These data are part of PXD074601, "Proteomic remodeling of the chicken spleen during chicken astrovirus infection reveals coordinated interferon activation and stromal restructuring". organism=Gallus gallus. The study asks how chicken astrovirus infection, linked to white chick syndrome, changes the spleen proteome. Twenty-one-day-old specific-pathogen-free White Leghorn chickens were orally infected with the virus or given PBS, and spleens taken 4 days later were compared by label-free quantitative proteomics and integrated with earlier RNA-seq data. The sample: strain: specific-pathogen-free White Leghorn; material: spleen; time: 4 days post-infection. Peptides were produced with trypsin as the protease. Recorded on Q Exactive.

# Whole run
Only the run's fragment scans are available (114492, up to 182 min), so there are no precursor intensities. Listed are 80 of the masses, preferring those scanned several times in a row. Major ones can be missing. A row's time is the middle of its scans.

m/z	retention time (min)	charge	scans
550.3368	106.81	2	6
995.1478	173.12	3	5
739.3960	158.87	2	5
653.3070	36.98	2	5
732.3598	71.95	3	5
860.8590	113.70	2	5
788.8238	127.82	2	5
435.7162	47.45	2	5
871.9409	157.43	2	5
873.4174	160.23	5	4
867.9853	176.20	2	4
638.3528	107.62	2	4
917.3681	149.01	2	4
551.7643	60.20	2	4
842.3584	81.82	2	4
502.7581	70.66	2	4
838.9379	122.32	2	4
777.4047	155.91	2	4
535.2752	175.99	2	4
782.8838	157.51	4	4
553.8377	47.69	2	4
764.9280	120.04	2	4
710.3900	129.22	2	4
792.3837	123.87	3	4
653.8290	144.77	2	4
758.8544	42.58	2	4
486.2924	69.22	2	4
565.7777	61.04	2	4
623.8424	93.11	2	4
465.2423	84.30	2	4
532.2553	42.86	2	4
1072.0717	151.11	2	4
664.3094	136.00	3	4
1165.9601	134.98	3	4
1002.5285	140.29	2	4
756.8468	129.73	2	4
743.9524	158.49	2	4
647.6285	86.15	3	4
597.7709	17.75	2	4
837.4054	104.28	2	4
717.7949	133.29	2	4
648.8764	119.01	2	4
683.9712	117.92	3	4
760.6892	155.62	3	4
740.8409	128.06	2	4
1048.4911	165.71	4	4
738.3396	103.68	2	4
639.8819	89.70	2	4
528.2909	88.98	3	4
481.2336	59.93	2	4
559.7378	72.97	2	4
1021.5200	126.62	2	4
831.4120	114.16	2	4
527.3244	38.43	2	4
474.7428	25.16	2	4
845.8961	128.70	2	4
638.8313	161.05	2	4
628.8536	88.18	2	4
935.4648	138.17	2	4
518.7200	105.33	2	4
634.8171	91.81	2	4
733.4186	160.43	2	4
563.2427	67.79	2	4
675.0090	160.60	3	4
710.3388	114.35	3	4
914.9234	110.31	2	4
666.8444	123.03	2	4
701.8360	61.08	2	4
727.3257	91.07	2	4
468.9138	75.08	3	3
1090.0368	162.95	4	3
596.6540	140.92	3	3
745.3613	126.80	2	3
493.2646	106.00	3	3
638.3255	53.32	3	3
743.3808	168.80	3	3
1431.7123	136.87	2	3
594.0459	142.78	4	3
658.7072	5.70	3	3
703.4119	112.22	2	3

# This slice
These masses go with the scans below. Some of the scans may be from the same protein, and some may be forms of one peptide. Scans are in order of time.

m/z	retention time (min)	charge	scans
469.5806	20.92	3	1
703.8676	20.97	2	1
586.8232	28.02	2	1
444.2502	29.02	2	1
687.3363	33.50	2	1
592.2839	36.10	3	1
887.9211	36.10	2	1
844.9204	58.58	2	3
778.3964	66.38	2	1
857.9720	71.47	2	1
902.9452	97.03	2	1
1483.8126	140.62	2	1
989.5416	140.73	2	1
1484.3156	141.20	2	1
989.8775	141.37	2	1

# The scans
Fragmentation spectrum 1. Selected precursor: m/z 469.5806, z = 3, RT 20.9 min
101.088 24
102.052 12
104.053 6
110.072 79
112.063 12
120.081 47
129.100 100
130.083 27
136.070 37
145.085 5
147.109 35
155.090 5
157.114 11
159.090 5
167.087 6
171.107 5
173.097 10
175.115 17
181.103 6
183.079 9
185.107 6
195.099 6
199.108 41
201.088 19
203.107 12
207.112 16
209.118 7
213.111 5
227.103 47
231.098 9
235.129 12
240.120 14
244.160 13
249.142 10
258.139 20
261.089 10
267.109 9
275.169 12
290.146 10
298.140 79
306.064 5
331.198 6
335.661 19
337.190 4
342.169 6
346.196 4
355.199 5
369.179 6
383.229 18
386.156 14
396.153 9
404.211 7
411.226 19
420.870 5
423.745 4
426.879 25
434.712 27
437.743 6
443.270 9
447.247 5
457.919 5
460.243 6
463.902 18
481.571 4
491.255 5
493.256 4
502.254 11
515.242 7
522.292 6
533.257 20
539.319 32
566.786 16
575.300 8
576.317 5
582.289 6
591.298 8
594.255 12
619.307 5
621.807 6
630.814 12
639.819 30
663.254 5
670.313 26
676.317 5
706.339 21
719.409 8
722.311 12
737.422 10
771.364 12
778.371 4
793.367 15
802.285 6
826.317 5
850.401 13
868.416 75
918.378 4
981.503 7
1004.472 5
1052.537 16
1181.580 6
Call: KPEALPTHEEQK [99%]
Fragment annotation:
imm H: 110.072
y2: 275.169
internal PEA: 298.140
y5++: 335.661
b3-H2O: 337.190
b3: 355.199
internal ALPT: 383.229
internal HEE: 396.153
y3: 404.211
internal PEAL: 411.226
y7++: 434.712
b8++: 437.743
p-NH3+++: 463.902
y8++: 491.255
b9-H2O++: 493.256
y4-H2O: 515.242
b5-NH3: 522.292
y4: 533.257
b5: 539.319
b10++: 566.786
y10-H2O++: 582.289
y10++: 591.298
internal PTHEE: 594.255
b11-H2O++: 621.807
b11++: 630.814
y11++: 639.819
y5: 670.313
b7-H2O: 719.409
internal PTHEEQ: 722.311
b7: 737.422
y6: 771.364
y7-H2O: 850.401
y7: 868.416
y8: 981.503
y9: 1052.537
y10: 1181.580

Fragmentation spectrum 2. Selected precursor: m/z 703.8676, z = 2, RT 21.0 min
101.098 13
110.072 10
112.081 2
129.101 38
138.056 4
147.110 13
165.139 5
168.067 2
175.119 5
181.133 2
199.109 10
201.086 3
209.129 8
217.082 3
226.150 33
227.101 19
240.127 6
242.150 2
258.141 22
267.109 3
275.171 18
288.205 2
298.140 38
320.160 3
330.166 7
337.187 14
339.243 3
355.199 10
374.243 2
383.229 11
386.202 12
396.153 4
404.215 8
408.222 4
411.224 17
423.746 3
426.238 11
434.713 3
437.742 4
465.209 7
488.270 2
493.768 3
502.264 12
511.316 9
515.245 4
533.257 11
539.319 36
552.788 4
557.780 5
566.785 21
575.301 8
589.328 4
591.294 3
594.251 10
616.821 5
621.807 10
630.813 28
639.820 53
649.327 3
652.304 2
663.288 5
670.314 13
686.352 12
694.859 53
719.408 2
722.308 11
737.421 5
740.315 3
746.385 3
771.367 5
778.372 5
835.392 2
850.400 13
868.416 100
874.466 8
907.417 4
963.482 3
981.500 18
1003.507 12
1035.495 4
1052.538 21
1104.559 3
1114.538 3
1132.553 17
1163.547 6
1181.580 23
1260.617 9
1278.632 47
The same neutral mass as scan 1, in a different charge state and at about the same time. Shared peaks include that scan's y6, y7, y7++, y8, y9, y10, y10++ and y11++.
Call: KPEALPTHEEQK [99%]
Fragment annotation:
imm H: 110.072
y1-H2O: 129.101
internal PT: 199.109
internal EA: 201.086
b2-NH3: 209.129
internal PE: 227.101
internal HE: 267.109
y2: 275.171
internal PEA: 298.140
b3-H2O: 337.187
b3: 355.199
internal ALPT: 383.229
y3-H2O: 386.202
internal HEE: 396.153
y3: 404.215
b4-H2O: 408.222
internal PEAL: 411.224
b4: 426.238
y7++: 434.713
b8++: 437.742
internal PTHE: 465.209
b9++: 502.264
y4-H2O: 515.245
y4: 533.257
b5: 539.319
b10-H2O++: 557.780
b10++: 566.785
y10++: 591.294
internal PTHEE: 594.251
b11-H2O++: 621.807
b11++: 630.813
y11++: 639.820
y5-H2O: 652.304
y5: 670.314
p-H2O++: 694.859
b7-H2O: 719.408
internal PTHEEQ: 722.308
b7: 737.421
y6: 771.367
y7-H2O: 850.400
y7: 868.416
y8-H2O: 963.482
y8: 981.500
y9: 1052.538
y10: 1181.580
b11: 1260.617
y11: 1278.632

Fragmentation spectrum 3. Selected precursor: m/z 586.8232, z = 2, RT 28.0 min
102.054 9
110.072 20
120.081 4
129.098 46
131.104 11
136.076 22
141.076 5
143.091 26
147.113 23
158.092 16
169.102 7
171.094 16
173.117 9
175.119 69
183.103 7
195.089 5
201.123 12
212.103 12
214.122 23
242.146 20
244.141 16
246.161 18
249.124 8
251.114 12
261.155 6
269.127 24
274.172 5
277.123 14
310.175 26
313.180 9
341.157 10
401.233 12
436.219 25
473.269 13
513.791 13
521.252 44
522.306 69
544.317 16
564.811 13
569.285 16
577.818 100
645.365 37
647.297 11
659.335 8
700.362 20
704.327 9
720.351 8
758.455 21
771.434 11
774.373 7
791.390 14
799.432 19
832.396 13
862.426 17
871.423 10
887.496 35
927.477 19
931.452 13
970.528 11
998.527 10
Call: EREITAVQAR [99%]
Fragment annotation:
a1: 102.054
y1-NH3: 158.092
y1: 175.119
y2: 246.161
b2-NH3: 269.127
y9-NH3++: 513.791
y9++: 522.306
y5: 544.317
p-H2O++: 577.818
y6: 645.365
b6: 700.362
y7: 758.455
a7: 771.434
b7: 799.432
y8: 887.496
b8: 927.477
a9: 970.528
b9: 998.527

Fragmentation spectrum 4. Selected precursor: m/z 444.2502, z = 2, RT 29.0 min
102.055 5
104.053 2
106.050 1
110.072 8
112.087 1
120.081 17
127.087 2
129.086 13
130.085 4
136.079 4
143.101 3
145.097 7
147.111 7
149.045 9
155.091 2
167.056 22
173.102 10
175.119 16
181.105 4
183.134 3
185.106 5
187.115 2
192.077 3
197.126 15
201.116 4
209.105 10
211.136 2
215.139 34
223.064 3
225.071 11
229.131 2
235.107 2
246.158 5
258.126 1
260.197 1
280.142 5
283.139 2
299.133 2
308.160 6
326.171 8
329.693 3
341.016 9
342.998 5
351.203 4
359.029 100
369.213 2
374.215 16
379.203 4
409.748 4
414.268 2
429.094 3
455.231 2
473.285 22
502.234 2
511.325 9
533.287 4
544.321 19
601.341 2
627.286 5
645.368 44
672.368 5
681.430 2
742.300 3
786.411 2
Compared with scan 3, this peptide measures about 285.15 Da lighter. The peaks in common include scan 3's y1, y2, y5 and y6.
Call: EITAVQAR [98%]
Fragment annotation:
a1: 102.055
imm R-NH3: 112.087
y1: 175.119
a2: 215.139
y2-NH3: 229.131
y2: 246.158
b3-H2O: 326.171
y3: 374.215
y4: 473.285
y5: 544.321
y6: 645.368

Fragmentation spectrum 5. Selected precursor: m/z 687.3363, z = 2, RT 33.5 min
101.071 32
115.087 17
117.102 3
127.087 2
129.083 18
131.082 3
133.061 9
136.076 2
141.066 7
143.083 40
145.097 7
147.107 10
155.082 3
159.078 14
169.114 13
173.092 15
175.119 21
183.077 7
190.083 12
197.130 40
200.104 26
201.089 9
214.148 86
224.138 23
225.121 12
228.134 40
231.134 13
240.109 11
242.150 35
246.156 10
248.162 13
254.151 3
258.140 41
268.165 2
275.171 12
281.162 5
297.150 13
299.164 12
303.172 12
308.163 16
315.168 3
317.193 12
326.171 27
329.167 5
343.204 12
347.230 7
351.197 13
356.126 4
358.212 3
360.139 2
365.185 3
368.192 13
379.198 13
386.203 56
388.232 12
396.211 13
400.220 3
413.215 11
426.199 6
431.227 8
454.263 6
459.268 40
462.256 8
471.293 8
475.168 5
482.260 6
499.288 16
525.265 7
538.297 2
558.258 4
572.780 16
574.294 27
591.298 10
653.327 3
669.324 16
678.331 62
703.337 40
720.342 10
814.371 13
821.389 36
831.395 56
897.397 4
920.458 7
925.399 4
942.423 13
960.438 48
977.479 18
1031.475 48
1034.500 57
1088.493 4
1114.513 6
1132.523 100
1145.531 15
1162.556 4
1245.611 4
Call: QLTAEQEDAAAAR [99%]
Fragment annotation:
a1: 101.071
internal AA-CO: 115.087
internal AA: 143.083
internal TA-CO: 145.097
internal TA-H2O: 155.082
internal TA: 173.092
y1: 175.119
internal AE-H2O: 183.077
internal AE: 201.089
b2-H2O: 224.138
b2-NH3: 225.121
b2: 242.150
y2: 246.156
y3: 317.193
b3-NH3: 326.171
y4: 388.232
y5: 459.268
b5-H2O: 525.265
y11-NH3++: 558.258
y6: 574.294
b6-H2O: 653.327
p-H2O++: 678.331
y7: 703.337
y8-NH3: 814.371
y8: 831.395
b8-H2O: 897.397
y9-H2O: 942.423
y9: 960.438
y10: 1031.475
y11-H2O: 1114.513
y11: 1132.523
y12: 1245.611

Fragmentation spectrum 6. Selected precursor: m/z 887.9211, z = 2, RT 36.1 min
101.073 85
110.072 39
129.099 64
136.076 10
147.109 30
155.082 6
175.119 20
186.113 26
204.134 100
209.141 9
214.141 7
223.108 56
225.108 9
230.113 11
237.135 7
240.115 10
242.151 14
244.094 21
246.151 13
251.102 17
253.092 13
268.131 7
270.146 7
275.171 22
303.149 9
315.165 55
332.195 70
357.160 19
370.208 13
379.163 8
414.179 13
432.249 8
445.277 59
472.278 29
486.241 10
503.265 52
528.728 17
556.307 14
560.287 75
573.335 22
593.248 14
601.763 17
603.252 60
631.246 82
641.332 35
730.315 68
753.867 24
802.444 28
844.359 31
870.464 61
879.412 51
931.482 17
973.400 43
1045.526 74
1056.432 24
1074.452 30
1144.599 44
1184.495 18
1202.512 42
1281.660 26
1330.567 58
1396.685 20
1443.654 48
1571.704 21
Call: SYQDHVNETQQLQGK [99%]
Fragment annotation:
imm H: 110.072
imm Y: 136.076
y2: 204.134
internal HV-CO: 209.141
a2: 223.108
internal TQ: 230.113
internal HV: 237.135
internal QL: 242.151
internal QD: 244.094
b2: 251.102
internal DH: 253.092
y3-NH3: 315.165
y3: 332.195
internal QQL: 370.208
b3: 379.163
y4: 445.277
b9-H2O++: 528.728
y5-NH3: 556.307
y5: 573.335
b10-NH3++: 593.248
b10++: 601.763
a5: 603.252
b5: 631.246
y11++: 641.332
b6: 730.315
y13-H2O++: 753.867
y7: 802.444
b7: 844.359
p-NH3++: 879.412
y8: 931.482
b8: 973.400
y9: 1045.526
b9-H2O: 1056.432
b9: 1074.452
y10: 1144.599
b10-H2O: 1184.495
b10: 1202.512
y11: 1281.660
b11: 1330.567
y12: 1396.685
b12: 1443.654
b13: 1571.704

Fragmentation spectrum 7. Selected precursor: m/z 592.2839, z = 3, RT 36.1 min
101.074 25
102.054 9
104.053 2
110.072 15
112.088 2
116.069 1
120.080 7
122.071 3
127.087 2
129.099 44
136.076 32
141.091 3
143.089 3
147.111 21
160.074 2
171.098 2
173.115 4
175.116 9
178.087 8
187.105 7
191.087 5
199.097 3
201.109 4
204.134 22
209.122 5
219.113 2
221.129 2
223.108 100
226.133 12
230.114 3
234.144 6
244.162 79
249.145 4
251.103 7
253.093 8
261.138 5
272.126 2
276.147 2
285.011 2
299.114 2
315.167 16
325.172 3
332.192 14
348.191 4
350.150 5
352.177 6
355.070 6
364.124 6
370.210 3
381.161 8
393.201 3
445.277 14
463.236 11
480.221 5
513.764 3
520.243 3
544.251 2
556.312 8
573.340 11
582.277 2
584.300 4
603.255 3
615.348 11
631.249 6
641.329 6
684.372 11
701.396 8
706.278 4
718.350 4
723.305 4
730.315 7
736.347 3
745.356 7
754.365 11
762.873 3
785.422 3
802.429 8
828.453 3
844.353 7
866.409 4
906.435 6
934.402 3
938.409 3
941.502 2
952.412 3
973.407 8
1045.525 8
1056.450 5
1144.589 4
The same neutral mass as scan 6, at another charge and at about the same time. Shared peaks include that scan's y2, y3, y4, y5, y7, y9, y10 and y11++.
Call: SYQDHVNETQQLQGK [99%]
Fragment annotation:
imm E: 102.054
imm H: 110.072
imm Y: 136.076
y1: 147.111
y2-NH3: 187.105
y2: 204.134
a2: 223.108
internal TQ: 230.114
b2: 251.103
internal DH: 253.093
y3-NH3: 315.167
y3: 332.192
internal QQL: 370.210
y4: 445.277
internal QDHV: 480.221
y5-NH3: 556.312
y5: 573.340
a5: 603.255
b5: 631.249
y11++: 641.329
y6-NH3: 684.372
y6: 701.396
b6: 730.315
y13-NH3++: 754.365
y13++: 762.873
y7-NH3: 785.422
y7: 802.429
b7: 844.353
b8: 973.407
y9: 1045.525
b9-H2O: 1056.450
y10: 1144.589

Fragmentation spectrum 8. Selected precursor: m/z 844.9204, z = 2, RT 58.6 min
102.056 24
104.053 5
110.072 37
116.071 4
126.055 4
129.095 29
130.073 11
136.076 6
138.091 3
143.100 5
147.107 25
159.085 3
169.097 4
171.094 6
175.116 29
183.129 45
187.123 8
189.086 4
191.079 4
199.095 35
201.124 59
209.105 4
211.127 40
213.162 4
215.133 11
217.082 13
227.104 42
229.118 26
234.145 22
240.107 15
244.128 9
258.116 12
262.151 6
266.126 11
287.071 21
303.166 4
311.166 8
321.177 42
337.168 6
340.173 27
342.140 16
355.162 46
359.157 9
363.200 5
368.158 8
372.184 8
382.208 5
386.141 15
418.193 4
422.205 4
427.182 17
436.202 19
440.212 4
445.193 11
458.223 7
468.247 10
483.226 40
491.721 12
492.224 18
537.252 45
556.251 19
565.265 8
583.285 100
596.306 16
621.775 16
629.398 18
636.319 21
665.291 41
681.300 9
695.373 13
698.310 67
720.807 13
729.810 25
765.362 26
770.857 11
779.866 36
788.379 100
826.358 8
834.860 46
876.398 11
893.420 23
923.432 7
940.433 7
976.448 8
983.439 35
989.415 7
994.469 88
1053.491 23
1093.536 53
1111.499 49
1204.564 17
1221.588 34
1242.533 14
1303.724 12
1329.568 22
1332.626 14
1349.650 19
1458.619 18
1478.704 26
Call: IPEQQVTQEVTDSSK [99%]
Fragment annotation:
imm E: 102.056
y2: 234.145
y3-H2O: 303.166
y3: 321.177
internal PEQ: 355.162
internal TQE: 359.157
y4-H2O: 418.193
y4: 436.202
internal EVTD: 445.193
internal VTQE: 458.223
b4: 468.247
y5: 537.252
b5: 596.306
y6: 636.319
b6: 695.373
y7: 765.362
y14-NH3++: 779.866
y14++: 788.379
y8-NH3: 876.398
y8: 893.420
y9: 994.469
y10: 1093.536
y11-NH3: 1204.564
y11: 1221.588
y12-NH3: 1332.626
y12: 1349.650
y13: 1478.704

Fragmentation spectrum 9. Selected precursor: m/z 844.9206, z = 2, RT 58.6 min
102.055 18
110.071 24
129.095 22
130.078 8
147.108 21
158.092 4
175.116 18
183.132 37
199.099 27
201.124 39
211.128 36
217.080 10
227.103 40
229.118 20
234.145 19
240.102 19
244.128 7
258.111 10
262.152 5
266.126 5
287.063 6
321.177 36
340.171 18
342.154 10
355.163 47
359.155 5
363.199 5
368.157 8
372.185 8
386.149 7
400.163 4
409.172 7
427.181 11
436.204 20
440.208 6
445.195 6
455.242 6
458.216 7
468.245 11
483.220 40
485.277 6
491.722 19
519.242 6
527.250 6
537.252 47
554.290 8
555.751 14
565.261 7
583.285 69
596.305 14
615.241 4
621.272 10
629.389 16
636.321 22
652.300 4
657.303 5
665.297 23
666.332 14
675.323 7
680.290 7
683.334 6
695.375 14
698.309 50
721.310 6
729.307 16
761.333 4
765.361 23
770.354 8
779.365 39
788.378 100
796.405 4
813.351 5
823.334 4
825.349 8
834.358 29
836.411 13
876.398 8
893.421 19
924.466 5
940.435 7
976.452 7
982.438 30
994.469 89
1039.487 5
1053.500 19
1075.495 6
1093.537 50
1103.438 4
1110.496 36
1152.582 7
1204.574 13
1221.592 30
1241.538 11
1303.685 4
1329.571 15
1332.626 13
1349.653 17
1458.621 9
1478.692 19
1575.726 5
Same precursor as scan 8 and at about the same time. Recurring here: that scan's y7, y8, y9, y10, y11, y12, y13 and y14++.
Call: IPEQQVTQEVTDSSK [99%]
Fragment annotation:
imm E: 102.055
internal VT: 201.124
internal TD: 217.080
internal PE: 227.103
internal EV: 229.118
y2: 234.145
y3: 321.177
internal PEQ: 355.163
internal TQE: 359.155
y4: 436.204
internal EVTD: 445.195
b4: 468.245
internal PEQQ: 483.220
y5-H2O: 519.242
y5: 537.252
b5: 596.305
y6: 636.321
y12-H2O++: 666.332
y12++: 675.323
internal PEQQVT: 683.334
b6: 695.375
y7: 765.361
y14-H2O++: 779.365
y14++: 788.378
p-NH3++: 836.411
y8-NH3: 876.398
y8: 893.421
y9-H2O: 976.452
y9: 994.469
y10: 1093.537
b10: 1152.582
y11-NH3: 1204.574
y11: 1221.592
y12-NH3: 1332.626
y12: 1349.653
y13: 1478.692

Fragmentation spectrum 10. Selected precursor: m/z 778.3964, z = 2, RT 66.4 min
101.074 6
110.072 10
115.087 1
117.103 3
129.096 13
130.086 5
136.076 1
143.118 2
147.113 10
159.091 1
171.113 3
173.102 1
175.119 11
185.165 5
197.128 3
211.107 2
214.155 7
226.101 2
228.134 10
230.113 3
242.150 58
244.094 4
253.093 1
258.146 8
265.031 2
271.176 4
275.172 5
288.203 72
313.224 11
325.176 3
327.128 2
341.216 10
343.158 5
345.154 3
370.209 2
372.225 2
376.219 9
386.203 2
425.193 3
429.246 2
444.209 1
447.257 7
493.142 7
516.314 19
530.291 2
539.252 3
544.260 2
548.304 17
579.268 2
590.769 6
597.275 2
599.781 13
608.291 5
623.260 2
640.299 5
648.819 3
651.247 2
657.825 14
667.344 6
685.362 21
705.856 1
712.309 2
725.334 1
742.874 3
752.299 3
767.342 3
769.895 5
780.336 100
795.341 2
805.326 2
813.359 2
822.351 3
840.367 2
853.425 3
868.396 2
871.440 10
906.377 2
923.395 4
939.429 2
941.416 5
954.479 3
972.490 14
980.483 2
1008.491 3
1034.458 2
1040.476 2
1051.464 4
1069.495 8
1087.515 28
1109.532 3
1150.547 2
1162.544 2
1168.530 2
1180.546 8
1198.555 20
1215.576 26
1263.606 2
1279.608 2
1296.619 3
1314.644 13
Call: AGIVQDTWHTATQK [99%]
Fragment annotation:
imm H: 110.072
y1-NH3: 130.086
internal GI-CO: 143.118
y1: 147.113
imm W: 159.091
internal GI: 171.113
a3: 214.155
internal VQ: 228.134
internal TQ: 230.113
b3: 242.150
internal QD: 244.094
y2-NH3: 258.146
y2: 275.172
a4: 313.224
b4: 341.216
y3: 376.219
internal TWH: 425.193
y4-H2O: 429.246
internal VQDT: 444.209
y4: 447.257
y5-H2O: 530.291
y9++: 544.260
y5: 548.304
y10-NH3++: 599.781
y10++: 608.291
y11-H2O++: 648.819
y11++: 657.825
b7-H2O: 667.344
y12-NH3++: 705.856
y13++: 742.874
b8-H2O: 853.425
y8-H2O: 954.479
y8: 972.490
b9: 1008.491
y9: 1087.515
b10: 1109.532
y10-NH3: 1198.555
y10: 1215.576
b12-H2O: 1263.606
y11: 1314.644

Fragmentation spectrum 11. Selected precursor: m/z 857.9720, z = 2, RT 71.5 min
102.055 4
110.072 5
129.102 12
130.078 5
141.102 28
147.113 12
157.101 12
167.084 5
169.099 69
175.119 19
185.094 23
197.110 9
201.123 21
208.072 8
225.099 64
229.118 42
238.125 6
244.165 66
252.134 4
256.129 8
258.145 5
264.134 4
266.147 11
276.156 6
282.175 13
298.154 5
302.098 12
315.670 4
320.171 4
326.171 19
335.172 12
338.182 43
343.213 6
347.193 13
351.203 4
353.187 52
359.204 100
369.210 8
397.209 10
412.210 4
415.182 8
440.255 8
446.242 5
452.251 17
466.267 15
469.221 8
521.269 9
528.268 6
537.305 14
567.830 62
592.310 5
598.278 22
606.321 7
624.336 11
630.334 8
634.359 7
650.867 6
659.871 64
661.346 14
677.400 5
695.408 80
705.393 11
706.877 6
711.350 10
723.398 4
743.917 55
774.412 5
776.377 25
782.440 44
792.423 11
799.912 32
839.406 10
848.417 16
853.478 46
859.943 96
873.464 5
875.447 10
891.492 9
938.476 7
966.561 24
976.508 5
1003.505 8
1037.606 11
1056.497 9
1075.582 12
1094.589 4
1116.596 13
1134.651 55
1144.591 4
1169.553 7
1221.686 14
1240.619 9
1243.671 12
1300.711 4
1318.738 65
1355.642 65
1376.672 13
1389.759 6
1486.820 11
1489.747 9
Call: VEPAPSPALASPPASVPK [99%]
Fragment annotation:
imm E: 102.055
y1-H2O: 129.102
y1: 147.113
a2: 201.123
b2: 229.118
y2: 244.165
internal APS: 256.129
internal ASV: 258.145
internal PAP: 266.147
b3: 326.171
a4: 369.210
b4: 397.209
internal PPASV: 452.251
internal PSPAL: 466.267
internal PAPSPA: 521.269
internal PSPALA: 537.305
y12++: 567.830
y14-H2O++: 650.867
y14++: 659.871
y7-H2O: 677.400
y7: 695.408
y16++: 743.917
y8: 782.440
y9: 853.478
y10: 966.561
y11: 1037.606
y12: 1134.651
y13: 1221.686
y14: 1318.738
y16: 1486.820

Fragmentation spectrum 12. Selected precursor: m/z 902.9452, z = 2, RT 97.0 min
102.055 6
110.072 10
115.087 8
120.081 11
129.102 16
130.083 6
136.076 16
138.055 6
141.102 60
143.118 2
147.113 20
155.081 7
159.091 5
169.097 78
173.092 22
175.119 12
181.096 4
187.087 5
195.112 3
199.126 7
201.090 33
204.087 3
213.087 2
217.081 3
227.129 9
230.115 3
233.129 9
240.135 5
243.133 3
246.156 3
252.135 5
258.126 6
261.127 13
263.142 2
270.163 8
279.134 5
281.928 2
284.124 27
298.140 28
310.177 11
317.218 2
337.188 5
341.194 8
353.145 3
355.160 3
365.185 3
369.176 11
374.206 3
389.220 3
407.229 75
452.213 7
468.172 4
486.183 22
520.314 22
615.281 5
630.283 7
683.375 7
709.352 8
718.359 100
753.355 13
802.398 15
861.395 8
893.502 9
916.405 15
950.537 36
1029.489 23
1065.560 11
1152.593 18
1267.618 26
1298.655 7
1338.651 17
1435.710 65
Call: AEPAPADSDGPLYLPYK at M+1 [99%]
Fragment annotation:
imm E: 102.055
y1-H2O: 129.102
imm Y: 136.076
internal PA-CO: 141.102
y1: 147.113
internal GP: 155.081
internal PA: 169.097
a2: 173.092
b2: 201.090
internal APA: 240.135
internal PAD: 284.124
b3: 298.140
y2: 310.177
internal PAPA: 337.188
internal APAD: 355.160
b4: 369.176
internal PLY: 374.206
y3-H2O: 389.220
y3: 407.229
internal PAPAD: 452.213
internal PADSD: 486.183
y4: 520.314
y5: 683.375
y13-H2O++: 709.352
y13++: 718.359
y15++: 802.398
y8: 950.537
y9: 1065.560
y10: 1152.593
y11: 1267.618
y12: 1338.651
y13: 1435.710

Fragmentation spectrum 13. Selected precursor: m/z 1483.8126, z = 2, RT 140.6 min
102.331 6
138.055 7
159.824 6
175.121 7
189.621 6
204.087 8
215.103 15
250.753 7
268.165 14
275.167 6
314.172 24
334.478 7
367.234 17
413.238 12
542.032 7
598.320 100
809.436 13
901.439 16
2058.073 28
Call: DVVVEPAVVPEPIAVESPIAAVSVPPQEK at M+1 [60%]
Fragment annotation:
b2: 215.103
internal PAV: 268.165
b3: 314.172
internal PAVV: 367.234
b4: 413.238
y5: 598.320
b8: 809.436
y20: 2058.073

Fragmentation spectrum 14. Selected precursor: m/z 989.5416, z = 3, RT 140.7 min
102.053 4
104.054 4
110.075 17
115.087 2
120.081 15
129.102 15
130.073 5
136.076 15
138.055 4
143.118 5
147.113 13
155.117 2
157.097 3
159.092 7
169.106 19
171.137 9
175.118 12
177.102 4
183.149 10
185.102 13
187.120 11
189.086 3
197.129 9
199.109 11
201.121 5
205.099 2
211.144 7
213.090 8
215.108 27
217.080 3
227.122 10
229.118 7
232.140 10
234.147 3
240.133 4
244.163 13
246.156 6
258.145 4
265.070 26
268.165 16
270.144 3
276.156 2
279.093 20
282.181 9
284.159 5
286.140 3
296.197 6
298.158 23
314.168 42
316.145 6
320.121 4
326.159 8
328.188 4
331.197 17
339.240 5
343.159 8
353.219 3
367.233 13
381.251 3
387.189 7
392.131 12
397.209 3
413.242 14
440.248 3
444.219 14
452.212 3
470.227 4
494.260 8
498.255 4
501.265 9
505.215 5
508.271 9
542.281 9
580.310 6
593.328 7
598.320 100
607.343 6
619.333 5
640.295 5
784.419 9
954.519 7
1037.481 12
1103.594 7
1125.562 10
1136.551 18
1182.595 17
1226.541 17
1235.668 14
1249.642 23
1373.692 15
Call: DVVVEPAVVPEPIAVESPIAAVSVPPQEK at M+1 [90%]
Fragment annotation:
imm E: 102.053
y1-H2O: 129.102
y1: 147.113
y2-H2O: 258.145
internal PAV: 268.165
y2: 276.156
internal PIA: 282.181
internal SVP: 284.159
internal VVP: 296.197
b3: 314.168
internal VVE: 328.188
internal PIAA: 353.219
internal PAVV: 367.233
internal PIAV: 381.251
y3-NH3: 387.189
internal VEPA: 397.209
b4: 413.242
internal PPQE: 452.212
y4: 501.265
b5: 542.281
y5-H2O: 580.310
internal PAVVPE: 593.328
y5: 598.320
internal PEPIAV: 607.343
y7: 784.419
y9: 954.519

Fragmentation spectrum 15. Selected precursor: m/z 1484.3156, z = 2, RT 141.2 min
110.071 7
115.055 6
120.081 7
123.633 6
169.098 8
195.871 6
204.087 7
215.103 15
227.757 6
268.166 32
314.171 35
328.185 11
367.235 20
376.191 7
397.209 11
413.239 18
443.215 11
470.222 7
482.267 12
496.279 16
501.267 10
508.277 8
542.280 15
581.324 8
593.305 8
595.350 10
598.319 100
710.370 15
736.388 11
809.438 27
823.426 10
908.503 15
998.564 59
Call: DVVVEPAVVPEPIAVESPIAAVSVPPQEK at M+2 [90%]
Fragment annotation:
internal PA: 169.098
b2: 215.103
internal PAV: 268.166
b3: 314.171
internal VVE: 328.185
internal PAVV: 367.235
internal VEPA: 397.209
b4: 413.239
y4: 501.267
internal PEPIA: 508.277
b5: 542.280
y5: 598.319
b7: 710.370
b8: 809.438
b9: 908.503

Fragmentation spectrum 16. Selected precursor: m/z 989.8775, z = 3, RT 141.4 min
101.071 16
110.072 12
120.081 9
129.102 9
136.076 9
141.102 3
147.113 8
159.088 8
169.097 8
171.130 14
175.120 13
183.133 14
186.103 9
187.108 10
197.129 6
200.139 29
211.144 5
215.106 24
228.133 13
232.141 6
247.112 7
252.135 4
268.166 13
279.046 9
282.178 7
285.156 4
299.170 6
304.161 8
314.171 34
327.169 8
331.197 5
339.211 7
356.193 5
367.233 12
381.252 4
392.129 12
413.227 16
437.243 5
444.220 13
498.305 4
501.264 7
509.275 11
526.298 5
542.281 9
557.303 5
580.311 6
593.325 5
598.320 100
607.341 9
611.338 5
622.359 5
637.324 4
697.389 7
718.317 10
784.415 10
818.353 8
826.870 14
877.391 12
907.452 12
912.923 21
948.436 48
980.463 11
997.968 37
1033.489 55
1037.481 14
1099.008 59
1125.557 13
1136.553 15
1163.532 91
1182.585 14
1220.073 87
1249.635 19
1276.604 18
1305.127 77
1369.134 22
Call: DVVVEPAVVPEPIAVESPIAAVSVPPQEK at M+2 [90%]
Fragment annotation:
imm Q: 101.071
y1-H2O: 129.102
y1: 147.113
a2: 187.108
b2: 215.106
b3: 314.171
y4: 501.264
b5: 542.281
y5-H2O: 580.311
y5: 598.320
y6: 697.389
y7: 784.415

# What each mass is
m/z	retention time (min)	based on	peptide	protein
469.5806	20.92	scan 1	KPEALPTHEEQK	RRBP1
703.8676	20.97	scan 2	KPEALPTHEEQK	RRBP1
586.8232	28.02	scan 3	EREITAVQAR	RRBP1
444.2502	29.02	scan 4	EITAVQAR	RRBP1
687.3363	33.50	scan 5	QLTAEQEDAAAAR	RRBP1
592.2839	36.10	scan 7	SYQDHVNETQQLQGK	RRBP1
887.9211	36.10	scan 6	SYQDHVNETQQLQGK	RRBP1
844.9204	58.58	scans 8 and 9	IPEQQVTQEVTDSSK	RRBP1
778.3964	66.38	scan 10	AGIVQDTWHTATQK	RRBP1
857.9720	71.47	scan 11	VEPAPSPALASPPASVPK	RRBP1
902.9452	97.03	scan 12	AEPAPADSDGPLYLPYK at M+1	RRBP1
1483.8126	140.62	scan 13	DVVVEPAVVPEPIAVESPIAAVSVPPQEK at M+1 (uncertain)	RRBP1, if the peptide is right
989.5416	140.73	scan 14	DVVVEPAVVPEPIAVESPIAAVSVPPQEK at M+1	RRBP1
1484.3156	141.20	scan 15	DVVVEPAVVPEPIAVESPIAAVSVPPQEK at M+2	RRBP1
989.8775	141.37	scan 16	DVVVEPAVVPEPIAVESPIAAVSVPPQEK at M+2	RRBP1

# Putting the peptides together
- Scans 1, 2, 3, 4, 5, 6, 7, 8, 9, 10, 11, 12, 14, 15 and 16: 10 peptides of Ribosome binding protein 1 (RRBP1, A0A8V0Z8S8). These scans cover residues 83-126, 146-163, 199-210, 225-241, 268-281, 298-310, 342-351 and 355-369 of its 997 residues. Scan 13 may belong here too.